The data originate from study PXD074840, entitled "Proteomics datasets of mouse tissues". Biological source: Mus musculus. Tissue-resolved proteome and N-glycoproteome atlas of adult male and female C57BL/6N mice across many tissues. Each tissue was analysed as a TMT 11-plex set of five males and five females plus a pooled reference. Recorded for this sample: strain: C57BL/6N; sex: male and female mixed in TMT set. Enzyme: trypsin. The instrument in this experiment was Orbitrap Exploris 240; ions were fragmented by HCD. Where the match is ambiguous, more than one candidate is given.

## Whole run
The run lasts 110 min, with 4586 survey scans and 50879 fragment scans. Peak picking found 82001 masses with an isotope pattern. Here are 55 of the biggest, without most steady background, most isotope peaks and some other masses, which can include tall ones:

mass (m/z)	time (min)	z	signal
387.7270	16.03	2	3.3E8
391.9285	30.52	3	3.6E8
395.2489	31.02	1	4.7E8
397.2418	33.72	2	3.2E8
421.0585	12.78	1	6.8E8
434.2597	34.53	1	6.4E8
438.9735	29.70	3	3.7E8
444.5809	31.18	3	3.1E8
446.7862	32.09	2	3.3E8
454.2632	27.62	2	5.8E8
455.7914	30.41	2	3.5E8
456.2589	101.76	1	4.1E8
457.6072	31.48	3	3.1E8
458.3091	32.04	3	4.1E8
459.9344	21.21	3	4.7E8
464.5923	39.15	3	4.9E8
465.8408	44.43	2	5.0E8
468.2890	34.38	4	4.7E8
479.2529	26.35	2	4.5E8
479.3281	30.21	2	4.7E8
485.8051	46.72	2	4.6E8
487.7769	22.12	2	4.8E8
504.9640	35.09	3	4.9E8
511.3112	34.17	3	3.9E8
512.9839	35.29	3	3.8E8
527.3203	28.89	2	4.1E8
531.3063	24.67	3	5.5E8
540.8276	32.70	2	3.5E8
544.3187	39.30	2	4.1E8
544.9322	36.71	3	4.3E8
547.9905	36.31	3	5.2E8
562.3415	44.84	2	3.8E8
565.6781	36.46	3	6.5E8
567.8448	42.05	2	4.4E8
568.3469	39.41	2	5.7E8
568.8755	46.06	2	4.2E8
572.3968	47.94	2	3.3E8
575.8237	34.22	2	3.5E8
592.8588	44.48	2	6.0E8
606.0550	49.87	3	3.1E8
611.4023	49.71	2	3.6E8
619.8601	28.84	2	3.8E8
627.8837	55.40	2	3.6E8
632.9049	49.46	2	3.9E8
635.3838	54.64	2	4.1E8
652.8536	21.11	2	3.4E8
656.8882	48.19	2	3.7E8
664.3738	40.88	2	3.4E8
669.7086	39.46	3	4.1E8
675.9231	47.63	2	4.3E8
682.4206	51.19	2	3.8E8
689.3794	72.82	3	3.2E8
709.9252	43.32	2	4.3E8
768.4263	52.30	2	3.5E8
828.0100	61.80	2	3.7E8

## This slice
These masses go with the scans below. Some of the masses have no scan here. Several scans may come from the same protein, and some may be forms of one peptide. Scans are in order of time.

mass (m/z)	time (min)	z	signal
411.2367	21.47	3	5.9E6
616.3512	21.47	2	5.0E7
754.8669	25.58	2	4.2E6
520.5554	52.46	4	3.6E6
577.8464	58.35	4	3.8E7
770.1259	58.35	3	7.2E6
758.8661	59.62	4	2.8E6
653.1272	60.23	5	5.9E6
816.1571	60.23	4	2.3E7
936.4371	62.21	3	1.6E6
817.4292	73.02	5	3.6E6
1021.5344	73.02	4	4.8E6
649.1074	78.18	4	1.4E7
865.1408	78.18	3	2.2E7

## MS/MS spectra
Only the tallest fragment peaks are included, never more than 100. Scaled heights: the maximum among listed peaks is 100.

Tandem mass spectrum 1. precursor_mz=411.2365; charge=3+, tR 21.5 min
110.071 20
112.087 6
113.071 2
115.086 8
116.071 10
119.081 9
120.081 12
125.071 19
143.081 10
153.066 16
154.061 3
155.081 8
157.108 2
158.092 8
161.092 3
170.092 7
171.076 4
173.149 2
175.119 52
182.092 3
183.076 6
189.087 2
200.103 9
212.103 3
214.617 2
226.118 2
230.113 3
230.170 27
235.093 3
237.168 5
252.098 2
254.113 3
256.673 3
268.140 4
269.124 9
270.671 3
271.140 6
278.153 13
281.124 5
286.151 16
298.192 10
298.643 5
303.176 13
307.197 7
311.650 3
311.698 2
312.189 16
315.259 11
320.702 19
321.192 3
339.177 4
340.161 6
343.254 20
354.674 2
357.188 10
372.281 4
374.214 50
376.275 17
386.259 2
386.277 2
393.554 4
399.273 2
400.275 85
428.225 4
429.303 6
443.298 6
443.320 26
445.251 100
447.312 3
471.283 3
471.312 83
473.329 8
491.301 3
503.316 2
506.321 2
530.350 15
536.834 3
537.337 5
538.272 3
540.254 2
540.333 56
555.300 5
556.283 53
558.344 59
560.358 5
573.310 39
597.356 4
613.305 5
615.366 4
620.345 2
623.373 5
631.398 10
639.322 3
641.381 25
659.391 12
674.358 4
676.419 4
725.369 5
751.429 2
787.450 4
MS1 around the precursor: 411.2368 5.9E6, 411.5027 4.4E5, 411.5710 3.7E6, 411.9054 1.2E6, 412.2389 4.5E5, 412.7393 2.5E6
Sequence: (tmt)-IGASTQAAQR
Probability correct: 99%
Assigned peaks:
y1 175.119
y2 303.176
y3 374.214
y4 445.251
y5 573.310
y6 674.358
b1 343.254
b2 400.275
b3 471.312
b4 558.344
b5 659.391
b6 787.450
y1-H2O 157.108
y1-NH3 158.092
y2-NH3 286.151
y3-NH3 357.188
y4-NH3 428.225
y4-NH3(2+) 214.617
y5-NH3 556.283
b4-H2O 540.333
b5-H2O 641.381
a1 315.259
a2 372.281
a3 443.320
a4 530.350
a5 631.398
internal AA-CO 115.086
internal AA 143.081
internal ST-CO 161.092
internal ST-H2O 171.076
internal ST 189.087
internal QA 200.103
internal TQ-H2O 212.103
internal TQ 230.113
internal QAA 271.140
Imm-R-NH3 112.087
intact tag 230.170

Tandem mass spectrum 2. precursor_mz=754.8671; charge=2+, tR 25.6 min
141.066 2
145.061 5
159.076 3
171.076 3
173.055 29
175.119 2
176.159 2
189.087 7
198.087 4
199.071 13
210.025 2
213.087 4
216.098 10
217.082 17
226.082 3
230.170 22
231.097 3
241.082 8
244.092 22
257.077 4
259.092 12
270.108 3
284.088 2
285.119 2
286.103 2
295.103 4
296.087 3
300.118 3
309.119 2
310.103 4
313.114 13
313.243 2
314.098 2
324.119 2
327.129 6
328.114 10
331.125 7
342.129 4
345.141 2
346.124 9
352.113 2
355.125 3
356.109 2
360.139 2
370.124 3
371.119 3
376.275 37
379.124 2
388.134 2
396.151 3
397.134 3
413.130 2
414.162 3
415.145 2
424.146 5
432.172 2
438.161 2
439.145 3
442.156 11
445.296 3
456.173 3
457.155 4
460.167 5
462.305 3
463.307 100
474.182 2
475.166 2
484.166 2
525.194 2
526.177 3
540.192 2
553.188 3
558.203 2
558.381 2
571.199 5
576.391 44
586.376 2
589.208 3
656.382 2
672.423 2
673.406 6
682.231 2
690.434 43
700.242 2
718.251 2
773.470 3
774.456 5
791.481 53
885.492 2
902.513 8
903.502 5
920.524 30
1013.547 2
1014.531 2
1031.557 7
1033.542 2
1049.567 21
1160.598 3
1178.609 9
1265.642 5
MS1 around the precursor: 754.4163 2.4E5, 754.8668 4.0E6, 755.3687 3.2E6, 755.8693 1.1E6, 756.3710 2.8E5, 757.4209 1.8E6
Sequence: DGASEEETNLSK(tmt)
Probability correct: 99%
Assigned peaks:
y1 376.275
y2 463.307
y3 576.391
y4 690.434
y5 791.481
y6 920.524
y7 1049.567
y8 1178.609
y9 1265.642
b2 173.055
b3 244.092
b4 331.125
b5 460.167
b6 589.208
b7 718.251
y2-H2O 445.296
y3-H2O 558.381
y4-H2O 672.423
y4-NH3 673.406
y5-H2O 773.470
y5-NH3 774.456
y6-H2O 902.513
y6-NH3 903.502
y7-H2O 1031.557
y8-H2O 1160.598
b3-H2O 226.082
b4-H2O 313.114
b5-H2O 442.156
b6-H2O 571.199
b7-H2O 700.242
a2 145.061
a3 216.098
a5 432.172
internal AS-H2O 141.066
internal AS 159.076
internal SE-CO 189.087
internal SE-H2O 199.071
internal ET-H2O 213.087
internal SE 217.082
internal ET 231.097
internal EE-H2O 241.082
internal EE 259.092
internal ETN-H2O 327.129
internal SEE-H2O 328.114
internal EET-H2O 342.129
internal ETN 345.141
internal SEE 346.124
internal EET 360.139
internal EEE-H2O 370.124
internal EEE 388.134
internal EETN 474.182
internal SEEE 475.166
intact tag 230.170

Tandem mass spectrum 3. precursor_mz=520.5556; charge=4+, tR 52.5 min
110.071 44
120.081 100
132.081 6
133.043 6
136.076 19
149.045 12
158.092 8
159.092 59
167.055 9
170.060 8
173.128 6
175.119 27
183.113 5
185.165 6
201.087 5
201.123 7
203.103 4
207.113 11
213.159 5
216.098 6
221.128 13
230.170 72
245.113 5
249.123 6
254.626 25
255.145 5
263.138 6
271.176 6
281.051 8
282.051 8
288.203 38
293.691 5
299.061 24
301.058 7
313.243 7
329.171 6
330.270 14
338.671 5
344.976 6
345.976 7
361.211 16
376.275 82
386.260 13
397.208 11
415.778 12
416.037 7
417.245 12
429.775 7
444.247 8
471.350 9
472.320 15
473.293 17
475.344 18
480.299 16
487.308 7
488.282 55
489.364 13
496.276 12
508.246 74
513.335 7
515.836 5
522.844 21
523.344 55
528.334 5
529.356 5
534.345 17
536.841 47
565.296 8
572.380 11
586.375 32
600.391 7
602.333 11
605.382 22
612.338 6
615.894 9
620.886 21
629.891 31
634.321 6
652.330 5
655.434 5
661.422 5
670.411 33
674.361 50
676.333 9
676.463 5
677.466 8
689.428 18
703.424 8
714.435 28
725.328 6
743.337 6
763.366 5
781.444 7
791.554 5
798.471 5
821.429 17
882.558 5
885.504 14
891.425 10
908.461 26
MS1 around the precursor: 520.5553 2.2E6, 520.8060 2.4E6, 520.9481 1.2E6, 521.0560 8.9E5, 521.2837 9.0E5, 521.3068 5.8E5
Sequence: LK(tmt)DK(tmt)EVSFWAELR
Probability correct: 99%
Assigned peaks:
y1 175.119
y2 288.203
y3 417.245
y4 488.282
y5 674.361
y6 821.429
y7 908.461
b2 471.350
b3 586.375
b3(2+) 293.691
b4(2+) 472.320
b5(2+) 536.841
b7(2+) 629.891
b8(2+) 703.424
y1-NH3 158.092
y2-NH3 271.176
y5-NH3(2+) 329.171
b5-NH3(2+) 528.334
b7-H2O(2+) 620.886
internal DK(tmt)E 602.333
Imm-F 120.081
Imm-W 159.092
intact tag 230.170

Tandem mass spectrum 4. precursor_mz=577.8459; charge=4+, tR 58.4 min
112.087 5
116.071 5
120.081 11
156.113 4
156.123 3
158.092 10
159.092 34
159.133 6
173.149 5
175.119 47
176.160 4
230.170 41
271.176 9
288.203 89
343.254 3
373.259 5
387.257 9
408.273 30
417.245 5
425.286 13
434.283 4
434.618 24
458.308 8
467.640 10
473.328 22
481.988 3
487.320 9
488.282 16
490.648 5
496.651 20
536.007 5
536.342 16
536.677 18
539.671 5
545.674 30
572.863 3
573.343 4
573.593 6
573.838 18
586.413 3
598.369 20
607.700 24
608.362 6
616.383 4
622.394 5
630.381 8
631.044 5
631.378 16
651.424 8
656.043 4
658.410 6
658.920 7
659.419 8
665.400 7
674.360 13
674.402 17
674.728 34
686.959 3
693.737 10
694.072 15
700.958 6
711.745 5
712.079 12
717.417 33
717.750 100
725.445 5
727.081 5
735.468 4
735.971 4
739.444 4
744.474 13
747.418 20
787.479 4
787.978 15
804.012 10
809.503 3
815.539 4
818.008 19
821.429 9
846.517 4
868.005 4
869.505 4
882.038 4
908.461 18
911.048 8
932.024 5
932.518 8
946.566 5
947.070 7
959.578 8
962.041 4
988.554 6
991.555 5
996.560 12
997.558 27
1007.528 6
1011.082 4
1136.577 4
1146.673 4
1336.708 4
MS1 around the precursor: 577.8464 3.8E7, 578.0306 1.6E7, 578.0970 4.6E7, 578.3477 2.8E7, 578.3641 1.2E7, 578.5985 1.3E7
Against scan 3, the neutral mass is about 229.16 Da heavier. Shared peaks include scan 3's y1, y2, y3, y4, y5, y6 and y7. Moved by the same mass, divided by the ion's charge: that scan's b3 to 815.539, b3(2+) to 408.273, b5(2+) to 651.424, b7(2+) to 744.474, b8(2+) to 818.008.
Sequence: (tmt)-LK(tmt)DK(tmt)EVSFWAELR
Probability correct: 99%
Assigned peaks:
y1 175.119
y2 288.203
y3 417.245
y4 488.282
y5 674.360
y6 821.429
y7 908.461
y8 1007.528
y9 1136.577
y10(2+) 747.418
y12(3+) 656.043
b1 343.254
b3 815.539
b3(2+) 408.273
b5(2+) 651.424
b5(3+) 434.618
b6(2+) 700.958
b6(3+) 467.640
b7(2+) 744.474
b7(3+) 496.651
b8(2+) 818.008
b8(3+) 545.674
b9(2+) 911.048
b9(3+) 607.700
b10(2+) 946.566
b10(3+) 631.378
b11(2+) 1011.082
y1-NH3 158.092
y2-NH3 271.176
b7-H2O(2+) 735.468
precursor-H2O(4+) 573.343
precursor-NH3(4+) 573.593
Imm-R-NH3 112.087
Imm-F 120.081
Imm-W 159.092
intact tag 230.170
b7-H2O(2+) isotope 735.971
b10(2+) isotope 947.070

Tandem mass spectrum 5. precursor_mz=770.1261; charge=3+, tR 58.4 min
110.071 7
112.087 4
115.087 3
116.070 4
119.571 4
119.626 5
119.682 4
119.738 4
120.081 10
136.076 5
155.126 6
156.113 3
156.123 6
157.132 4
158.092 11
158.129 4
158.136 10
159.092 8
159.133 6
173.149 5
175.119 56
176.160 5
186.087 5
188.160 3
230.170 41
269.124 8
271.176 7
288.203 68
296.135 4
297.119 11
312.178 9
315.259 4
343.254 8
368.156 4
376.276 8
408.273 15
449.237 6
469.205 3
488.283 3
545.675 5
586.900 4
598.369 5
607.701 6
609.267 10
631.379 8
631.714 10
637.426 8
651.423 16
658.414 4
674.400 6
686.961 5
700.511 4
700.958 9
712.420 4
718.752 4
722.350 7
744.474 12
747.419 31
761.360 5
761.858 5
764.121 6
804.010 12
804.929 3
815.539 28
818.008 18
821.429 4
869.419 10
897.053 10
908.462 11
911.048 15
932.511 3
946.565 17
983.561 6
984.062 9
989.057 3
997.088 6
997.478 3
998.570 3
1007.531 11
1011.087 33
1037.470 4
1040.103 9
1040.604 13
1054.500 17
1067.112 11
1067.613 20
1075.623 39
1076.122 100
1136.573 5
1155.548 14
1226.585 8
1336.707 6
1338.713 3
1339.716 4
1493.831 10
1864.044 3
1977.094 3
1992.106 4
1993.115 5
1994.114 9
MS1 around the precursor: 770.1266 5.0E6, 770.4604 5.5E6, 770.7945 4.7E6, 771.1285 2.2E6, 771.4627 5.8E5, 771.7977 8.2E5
Same neutral mass as scan 4, at another charge and at about the same time. Recurring here: scan 4's y1, y2, y4, y6, y7, y8, y9 and y10(2+).
Sequence: (tmt)-LK(tmt)DK(tmt)EVSFWAELR
Probability correct: 99%
Assigned peaks:
y1 175.119
y2 288.203
y4 488.283
y6 821.429
y7 908.462
y8 1007.531
y9 1136.573
y10 1493.831
y10(2+) 747.419
y11(2+) 804.929
y12(2+) 983.561
b1 343.254
b2 700.511
b3 815.539
b3(2+) 408.273
b4(2+) 586.900
b5(2+) 651.423
b6(2+) 700.958
b7(2+) 744.474
b8(2+) 818.008
b9(2+) 911.048
b10(2+) 946.565
b11(2+) 1011.087
y1-NH3 158.092
y2-NH3 271.176
a1 315.259
precursor-H2O(3+) 764.121
Imm-R-NH3 112.087
Imm-F 120.081
Imm-W 159.092
intact tag 230.170
y12(2+) isotope 984.062

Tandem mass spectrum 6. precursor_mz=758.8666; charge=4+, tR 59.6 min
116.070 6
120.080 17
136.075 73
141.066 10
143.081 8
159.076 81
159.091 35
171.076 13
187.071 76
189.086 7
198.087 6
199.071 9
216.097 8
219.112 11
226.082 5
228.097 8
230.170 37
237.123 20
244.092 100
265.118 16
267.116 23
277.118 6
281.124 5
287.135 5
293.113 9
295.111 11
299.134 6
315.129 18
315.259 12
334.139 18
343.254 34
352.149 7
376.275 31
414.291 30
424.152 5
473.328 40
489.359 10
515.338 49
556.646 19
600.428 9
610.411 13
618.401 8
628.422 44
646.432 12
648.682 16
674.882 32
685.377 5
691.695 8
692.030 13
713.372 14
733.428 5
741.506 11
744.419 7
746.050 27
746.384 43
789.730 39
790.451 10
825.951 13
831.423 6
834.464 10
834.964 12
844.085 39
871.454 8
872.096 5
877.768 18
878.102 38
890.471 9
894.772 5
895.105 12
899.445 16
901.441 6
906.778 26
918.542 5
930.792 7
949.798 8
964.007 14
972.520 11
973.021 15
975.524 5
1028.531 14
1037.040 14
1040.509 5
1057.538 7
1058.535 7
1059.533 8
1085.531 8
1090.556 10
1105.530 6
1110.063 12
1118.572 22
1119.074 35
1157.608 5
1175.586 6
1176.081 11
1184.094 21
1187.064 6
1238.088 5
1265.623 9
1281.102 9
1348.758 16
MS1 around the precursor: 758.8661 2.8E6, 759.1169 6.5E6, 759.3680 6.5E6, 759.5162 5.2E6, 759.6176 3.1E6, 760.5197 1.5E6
Sequence: DAGASTYMYEFEYRPSFVSAMRPK(tmt)
Probability correct: 99%
Assigned peaks:
y1 376.275
y2 473.328
y6 918.542
y10 1348.758
y10(2+) 674.882
y12(2+) 834.464
y12(3+) 556.646
y14(2+) 972.520
y14(3+) 648.682
y15(2+) 1037.040
y15(3+) 691.695
y16(2+) 1118.572
y16(3+) 746.050
y17(2+) 1184.094
y17(3+) 789.730
y18(2+) 1265.623
y18(3+) 844.085
y19(3+) 877.768
y20(3+) 906.778
b2 187.071
b3 244.092
b4 315.129
y11-NH3(2+) 744.419
y12-NH3(2+) 825.951
y13-NH3(2+) 890.471
y14-NH3(2+) 964.007
y15-NH3(2+) 1028.531
y16-NH3(2+) 1110.063
y17-NH3(2+) 1175.586
b3-H2O 226.082
a2 159.076
a3 216.097
a4 287.135
internal ST-H2O 171.076
internal ST 189.086
internal TY-CO 237.123
internal TY 265.118
internal YM-CO 267.116
internal EF 277.118
internal YE 293.113
internal YM 295.111
internal STY-H2O 334.139
internal STY 352.149
internal MYE 424.152
Imm-F 120.080
Imm-Y 136.075
intact tag 230.170
y15(3+) isotope 692.030
y16(3+) isotope 746.384
y12(2+) isotope 834.964
y19(3+) isotope 878.102
y14(2+) isotope 973.021
y16(2+) isotope 1119.074
y17-NH3(2+) isotope 1176.081

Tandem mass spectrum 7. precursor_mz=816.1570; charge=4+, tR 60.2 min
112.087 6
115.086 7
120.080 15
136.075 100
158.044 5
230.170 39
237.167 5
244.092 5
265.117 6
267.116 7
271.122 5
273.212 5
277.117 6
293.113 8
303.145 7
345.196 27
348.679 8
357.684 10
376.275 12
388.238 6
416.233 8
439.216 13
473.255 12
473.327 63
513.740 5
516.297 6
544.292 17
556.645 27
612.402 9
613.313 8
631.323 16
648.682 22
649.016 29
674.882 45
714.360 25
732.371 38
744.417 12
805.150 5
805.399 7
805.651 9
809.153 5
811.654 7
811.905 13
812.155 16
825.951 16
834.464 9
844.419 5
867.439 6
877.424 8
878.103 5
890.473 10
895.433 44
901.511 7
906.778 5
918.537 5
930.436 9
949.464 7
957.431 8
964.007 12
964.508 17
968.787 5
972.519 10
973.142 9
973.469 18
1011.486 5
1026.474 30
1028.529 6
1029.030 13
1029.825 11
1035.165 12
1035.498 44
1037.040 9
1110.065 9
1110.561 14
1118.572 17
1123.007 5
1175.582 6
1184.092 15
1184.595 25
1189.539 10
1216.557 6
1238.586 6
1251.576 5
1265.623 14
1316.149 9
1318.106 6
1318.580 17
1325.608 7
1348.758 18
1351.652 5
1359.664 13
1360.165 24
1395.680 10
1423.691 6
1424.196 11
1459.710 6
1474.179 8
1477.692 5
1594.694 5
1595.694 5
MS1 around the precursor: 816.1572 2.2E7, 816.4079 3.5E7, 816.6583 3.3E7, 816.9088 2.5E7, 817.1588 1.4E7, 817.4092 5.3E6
Relative to scan 6, this peptide measures about 229.16 Da heavier. The peaks in common include that scan's y12(3+), y14(2+), y14(3+), y15(2+), y16(2+), y17(2+), y18(2+) and y20(3+). Shifted by that mass: scan 6's b2 to 416.233, b3 to 473.255, b4 to 544.292.
Sequence: (tmt)-DAGASTYMYEFEYRPSFVSAMRPK(tmt)
Probability correct: 99%
Assigned peaks:
y1 376.275
y2 473.327
y2(2+) 237.167
y6 918.537
y10 1348.758
y10(2+) 674.882
y12(2+) 834.464
y12(3+) 556.645
y14(2+) 972.519
y14(3+) 648.682
y15(2+) 1037.040
y16(2+) 1118.572
y17(2+) 1184.092
y18(2+) 1265.623
y19(2+) 1316.149
y20(2+) 1359.664
y20(3+) 906.778
y22(2+) 1423.691
y22(3+) 949.464
y23(3+) 973.142
b1 345.196
b2 416.233
b3 473.255
b4 544.292
b5 631.323
b6 732.371
b7 895.433
b8 1026.474
b9 1189.539
b10 1318.580
b12 1594.694
b14(2+) 957.431
b17(2+) 1123.007
b20(2+) 1251.576
b22(3+) 930.436
y3-NH3 612.402
y6-NH3 901.511
y11-NH3(2+) 744.417
y12-NH3(2+) 825.951
y13-NH3(2+) 890.473
y14-NH3(2+) 964.007
y15-NH3(2+) 1028.529
y16-NH3(2+) 1110.065
y17-NH3(2+) 1175.582
b5-H2O 613.313
b6-H2O 714.360
b7-H2O 877.424
a2 388.238
a4 516.297
a7 867.439
precursor-H2O(4+) 811.654
precursor-NH3(4+) 811.905
internal TY 265.117
internal EF 277.117
internal YE 293.113
Imm-R-NH3 112.087
Imm-F 120.080
Imm-Y 136.075
intact tag 230.170
y14(3+) isotope 649.016
precursor-NH3(4+) isotope 812.155
y14-NH3(2+) isotope 964.508
y23(3+) isotope 973.469
y15-NH3(2+) isotope 1029.030
y16-NH3(2+) isotope 1110.561
y17(2+) isotope 1184.595
y20(2+) isotope 1360.165
y22(2+) isotope 1424.196
b12 isotope 1595.694

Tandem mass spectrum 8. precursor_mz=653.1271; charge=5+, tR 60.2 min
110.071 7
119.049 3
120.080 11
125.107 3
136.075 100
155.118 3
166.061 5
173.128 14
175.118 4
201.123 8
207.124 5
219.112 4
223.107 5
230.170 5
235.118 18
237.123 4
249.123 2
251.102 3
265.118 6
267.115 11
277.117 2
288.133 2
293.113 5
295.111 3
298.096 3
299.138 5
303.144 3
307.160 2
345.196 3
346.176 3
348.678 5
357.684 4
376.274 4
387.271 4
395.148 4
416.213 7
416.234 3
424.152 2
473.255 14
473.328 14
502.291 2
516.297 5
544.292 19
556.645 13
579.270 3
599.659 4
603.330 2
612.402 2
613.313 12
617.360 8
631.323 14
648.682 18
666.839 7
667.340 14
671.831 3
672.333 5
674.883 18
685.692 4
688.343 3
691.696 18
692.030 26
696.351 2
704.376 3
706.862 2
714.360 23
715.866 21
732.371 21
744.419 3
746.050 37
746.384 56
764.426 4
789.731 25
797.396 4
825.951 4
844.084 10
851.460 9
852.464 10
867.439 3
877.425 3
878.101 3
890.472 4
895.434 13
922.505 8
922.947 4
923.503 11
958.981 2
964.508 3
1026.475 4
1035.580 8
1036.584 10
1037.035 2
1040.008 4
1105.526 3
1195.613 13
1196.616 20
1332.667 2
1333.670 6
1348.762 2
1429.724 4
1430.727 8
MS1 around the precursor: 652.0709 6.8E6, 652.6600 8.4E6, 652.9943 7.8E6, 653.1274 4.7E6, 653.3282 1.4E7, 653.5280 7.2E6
The same neutral mass as scan 7, in a different charge state and at about the same time. Recurring here: scan 7's b8, y1, y2, y10, y10(2+), y12(3+), y14(3+) and y15(2+).
Sequence: (tmt)-DAGASTYMYEFEYRPSFVSAMRPK(tmt)
Probability correct: 99%
Assigned peaks:
y1 376.274
y2 473.328
y10 1348.762
y10(2+) 674.883
y11(3+) 502.291
y12(3+) 556.645
y13(3+) 599.659
y14(3+) 648.682
y15(2+) 1037.035
y15(3+) 691.696
y16(3+) 746.050
y17(3+) 789.731
y18(3+) 844.084
b1 345.196
b2 416.234
b3 473.255
b4 544.292
b5 631.323
b6 732.371
b7 895.434
b8 1026.475
y3-NH3 612.402
y11-NH3(2+) 744.419
y12-NH3(2+) 825.951
y13-NH3(2+) 890.472
b5-H2O 613.313
b6-H2O 714.360
b7-H2O 877.425
a4 516.297
a5 603.330
a6 704.376
a7 867.439
internal TY-CO 237.123
internal EF-CO 249.123
internal TY 265.118
internal YM-CO 267.115
internal EF 277.117
internal YE 293.113
internal YM 295.111
internal MYE 424.152
Imm-F 120.080
Imm-Y 136.075
intact tag 230.170
y15(3+) isotope 692.030
y16(3+) isotope 746.384

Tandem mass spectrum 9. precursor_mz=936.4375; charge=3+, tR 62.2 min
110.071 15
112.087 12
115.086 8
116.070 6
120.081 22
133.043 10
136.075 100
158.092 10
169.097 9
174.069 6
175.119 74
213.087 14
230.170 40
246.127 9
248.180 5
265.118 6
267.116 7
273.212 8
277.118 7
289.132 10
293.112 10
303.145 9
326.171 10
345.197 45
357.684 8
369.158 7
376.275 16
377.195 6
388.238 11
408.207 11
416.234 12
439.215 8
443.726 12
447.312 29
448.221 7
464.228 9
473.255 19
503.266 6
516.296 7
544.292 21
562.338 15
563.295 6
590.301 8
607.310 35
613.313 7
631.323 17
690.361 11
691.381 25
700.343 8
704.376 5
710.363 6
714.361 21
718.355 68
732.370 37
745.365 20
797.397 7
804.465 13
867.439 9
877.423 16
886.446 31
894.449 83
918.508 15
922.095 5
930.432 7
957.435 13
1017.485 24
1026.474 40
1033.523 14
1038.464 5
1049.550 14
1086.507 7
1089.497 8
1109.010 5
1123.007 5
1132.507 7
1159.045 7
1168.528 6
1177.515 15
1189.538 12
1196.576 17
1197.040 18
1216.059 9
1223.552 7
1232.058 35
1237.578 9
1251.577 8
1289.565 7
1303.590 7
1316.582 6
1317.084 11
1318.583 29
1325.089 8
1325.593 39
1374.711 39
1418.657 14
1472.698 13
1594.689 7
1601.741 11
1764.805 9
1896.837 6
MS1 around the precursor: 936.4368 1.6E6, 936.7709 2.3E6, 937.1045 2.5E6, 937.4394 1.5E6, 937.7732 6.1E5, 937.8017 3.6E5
Compared with scan 7, this peptide measures about 454.31 Da lighter. Shared peaks include that scan's b6, b8, b9, b10, b12, b14(2+), b17(2+) and b20(2+). Shifted by that mass, divided by the ion's charge: that scan's y6 to 464.228 (y4 here), y10 to 894.449 (y8 here), y12(2+) to 607.310 (y10(2+) here), y14(2+) to 745.365 (y12(2+) here), y18(2+) to 1038.464 (y16(2+) here).
Sequence: (tmt)-DAGASTYMYEFEYRPSFVSAMR
Probability correct: 99%
Assigned peaks:
y1 175.119
y3 377.195
y4 464.228
y5 563.295
y6 710.363
y7 797.397
y8 894.449
y10(2+) 607.310
y12(2+) 745.365
y16(2+) 1038.464
y18(2+) 1132.507
y21(2+) 1232.058
b1 345.197
b2 416.234
b3 473.255
b4 544.292
b5 631.323
b6 732.370
b8 1026.474
b9 1189.538
b10 1318.583
b12 1594.689
b14(2+) 957.435
b17(2+) 1123.007
b19(2+) 1216.059
b20(2+) 1251.577
b21(2+) 1317.084
y1-NH3 158.092
y2-NH3 289.132
y8-NH3(2+) 439.215
y9-NH3 1033.523
y10-NH3 1196.576
y12-NH3 1472.698
y13-NH3 1601.741
y14-NH3 1764.805
y21-NH3(2+) 1223.552
b5-H2O 613.313
b6-H2O 714.361
b7-H2O 877.423
b14-NH3 1896.837
a2 388.238
a4 516.296
a6 704.376
precursor-H2O(3+) 930.432
internal TY 265.118
internal EF 277.118
internal YE 293.112
Imm-R-NH3 112.087
Imm-F 120.081
Imm-Y 136.075
intact tag 230.170

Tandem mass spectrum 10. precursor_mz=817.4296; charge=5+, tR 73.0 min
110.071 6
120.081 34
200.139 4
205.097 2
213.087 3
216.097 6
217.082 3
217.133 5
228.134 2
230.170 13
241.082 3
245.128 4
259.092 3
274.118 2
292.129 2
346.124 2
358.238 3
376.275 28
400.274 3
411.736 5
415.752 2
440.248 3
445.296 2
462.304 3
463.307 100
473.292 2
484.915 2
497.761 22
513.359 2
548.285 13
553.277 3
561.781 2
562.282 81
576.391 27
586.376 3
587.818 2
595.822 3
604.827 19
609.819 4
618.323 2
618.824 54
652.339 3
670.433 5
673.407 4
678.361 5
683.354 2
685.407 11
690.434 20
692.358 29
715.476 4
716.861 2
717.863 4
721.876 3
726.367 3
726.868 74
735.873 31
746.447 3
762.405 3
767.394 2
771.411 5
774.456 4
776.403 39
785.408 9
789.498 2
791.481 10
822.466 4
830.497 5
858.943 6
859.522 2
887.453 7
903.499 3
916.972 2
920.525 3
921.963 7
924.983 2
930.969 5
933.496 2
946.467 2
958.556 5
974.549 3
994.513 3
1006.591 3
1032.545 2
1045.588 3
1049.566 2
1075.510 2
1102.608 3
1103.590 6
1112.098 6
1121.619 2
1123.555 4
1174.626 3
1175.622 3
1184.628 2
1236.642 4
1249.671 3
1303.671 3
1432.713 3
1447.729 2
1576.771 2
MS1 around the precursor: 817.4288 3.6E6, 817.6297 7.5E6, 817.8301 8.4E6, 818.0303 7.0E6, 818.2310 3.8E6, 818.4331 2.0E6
Relative to scan 2, the neutral mass is about 2574.39 Da heavier. The peaks in common include that scan's y1, y2, y3, y4, y5, y6 and y7.
Sequence: (tmt)-AVIGDHGDEIFSVFGSPFLK(tmt)DGASEEETNLSK(tmt)
Probability correct: 99%
Assigned peaks:
y1 376.275
y2 463.307
y3 576.391
y4 690.434
y5 791.481
y6 920.525
y7 1049.566
y13(2+) 933.496
y16(2+) 1112.098
b2 400.274
b3 513.359
b5 685.407
b6 822.466
b6(2+) 411.736
b7(2+) 440.248
b8 994.513
b8(2+) 497.761
b9 1123.555
b9(2+) 562.282
b10 1236.642
b10(2+) 618.824
b11(2+) 692.358
b12(2+) 735.873
b13(2+) 785.408
b14(2+) 858.943
b15(2+) 887.453
b16(2+) 930.969
y2-H2O 445.296
y4-NH3 673.407
y5-NH3 774.456
y6-NH3 903.499
y7-NH3 1032.545
y13-NH3(2+) 924.983
y16-NH3(2+) 1103.590
y18-NH3(2+) 1175.622
b9-H2O(2+) 553.277
b10-H2O(2+) 609.819
b11-H2O(2+) 683.354
b12-H2O(2+) 726.868
b13-H2O(2+) 776.403
b16-H2O(2+) 921.963
internal NL-CO 200.139
internal FG 205.097
internal TN 216.097
internal SE 217.082
internal PF-CO 217.133
internal NL 228.134
internal EE-H2O 241.082
internal PF 245.128
internal EE 259.092
internal FGS-H2O 274.118
internal FGS 292.129
internal SEE 346.124
internal K(tmt)D 473.292
internal LK(tmt)D 586.376
internal PFLK(tmt)D 830.497
Imm-H 110.071
Imm-F 120.081
intact tag 230.170

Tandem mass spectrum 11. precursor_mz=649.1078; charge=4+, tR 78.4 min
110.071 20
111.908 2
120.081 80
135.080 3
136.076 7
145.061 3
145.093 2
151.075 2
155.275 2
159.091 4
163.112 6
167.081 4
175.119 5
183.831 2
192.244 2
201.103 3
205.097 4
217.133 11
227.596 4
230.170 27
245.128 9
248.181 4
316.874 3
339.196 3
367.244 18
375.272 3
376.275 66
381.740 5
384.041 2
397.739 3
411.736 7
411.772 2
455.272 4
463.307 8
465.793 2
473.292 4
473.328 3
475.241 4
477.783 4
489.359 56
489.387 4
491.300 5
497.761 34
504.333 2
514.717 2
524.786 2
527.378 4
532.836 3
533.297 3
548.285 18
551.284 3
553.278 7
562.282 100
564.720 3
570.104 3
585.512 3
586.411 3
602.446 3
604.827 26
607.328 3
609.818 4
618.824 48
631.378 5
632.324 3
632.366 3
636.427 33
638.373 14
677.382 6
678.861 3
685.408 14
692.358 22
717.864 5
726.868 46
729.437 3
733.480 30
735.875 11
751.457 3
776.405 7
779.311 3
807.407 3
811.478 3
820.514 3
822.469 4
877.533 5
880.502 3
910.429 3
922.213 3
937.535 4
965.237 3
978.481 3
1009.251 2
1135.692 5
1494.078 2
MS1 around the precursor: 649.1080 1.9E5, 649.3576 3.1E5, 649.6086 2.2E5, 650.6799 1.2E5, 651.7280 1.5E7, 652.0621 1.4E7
Compared with scan 10, the neutral mass is about 1489.71 Da lighter. Shared peaks include that scan's b6, b6(2+), b8(2+), b9(2+), b10(2+), b11(2+), b12(2+) and y1. Moved by the same mass, divided by the ion's charge: that scan's y16(2+) to 367.244 (y4(2+) here).
Sequence: (tmt)-AVIGDHGDEIFSVFGSPFLK(tmt)
Probability correct: 99%
Assigned peaks:
y1 376.275
y2 489.359
y3 636.427
y4 733.480
y4(2+) 367.244
y5 820.514
y6 877.533
b5 685.408
b6 822.469
b6(2+) 411.736
b8(2+) 497.761
b9(2+) 562.282
b10(2+) 618.824
b11(2+) 692.358
b12(2+) 735.875
b9-H2O(2+) 553.278
b10-H2O(2+) 609.818
b12-H2O(2+) 726.868
b13-H2O(2+) 776.405
internal GS 145.061
internal FG 205.097
internal PF-CO 217.133
internal PF 245.128
Imm-H 110.071
Imm-F 120.081
intact tag 230.170

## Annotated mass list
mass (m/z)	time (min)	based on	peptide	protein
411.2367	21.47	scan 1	(tmt)-IGASTQAAQR	Ces1d
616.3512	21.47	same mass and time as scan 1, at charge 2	(tmt)-IGASTQAAQR	Ces1d
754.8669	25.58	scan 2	DGASEEETNLSK(tmt)	Ces1d
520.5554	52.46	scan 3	LK(tmt)DK(tmt)EVSFWAELR	Ces1d
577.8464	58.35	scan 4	(tmt)-LK(tmt)DK(tmt)EVSFWAELR	Ces1d
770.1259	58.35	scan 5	(tmt)-LK(tmt)DK(tmt)EVSFWAELR	Ces1d
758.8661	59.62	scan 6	DAGASTYMYEFEYRPSFVSAMRPK(tmt)	Ces1d
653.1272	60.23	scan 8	(tmt)-DAGASTYMYEFEYRPSFVSAMRPK(tmt)	Ces1d
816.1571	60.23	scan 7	(tmt)-DAGASTYMYEFEYRPSFVSAMRPK(tmt)	Ces1d
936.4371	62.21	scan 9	(tmt)-DAGASTYMYEFEYRPSFVSAMR	Ces1d
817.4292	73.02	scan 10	(tmt)-AVIGDHGDEIFSVFGSPFLK(tmt)DGASEEETNLSK(tmt)	Ces1d
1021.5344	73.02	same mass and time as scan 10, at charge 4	(tmt)-AVIGDHGDEIFSVFGSPFLK(tmt)DGASEEETNLSK(tmt)	Ces1d
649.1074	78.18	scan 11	(tmt)-AVIGDHGDEIFSVFGSPFLK(tmt)	Ces1d
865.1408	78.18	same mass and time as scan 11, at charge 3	(tmt)-AVIGDHGDEIFSVFGSPFLK(tmt)	Ces1d

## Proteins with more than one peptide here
- Scans 1, 2, 3, 4, 5, 6, 7, 8, 9, 10 and 11: 7 peptides of Carboxylesterase 1D (Ces1d, Q8VCT4). These scans cover residues 437-492 and 527-549 of its 565 residues.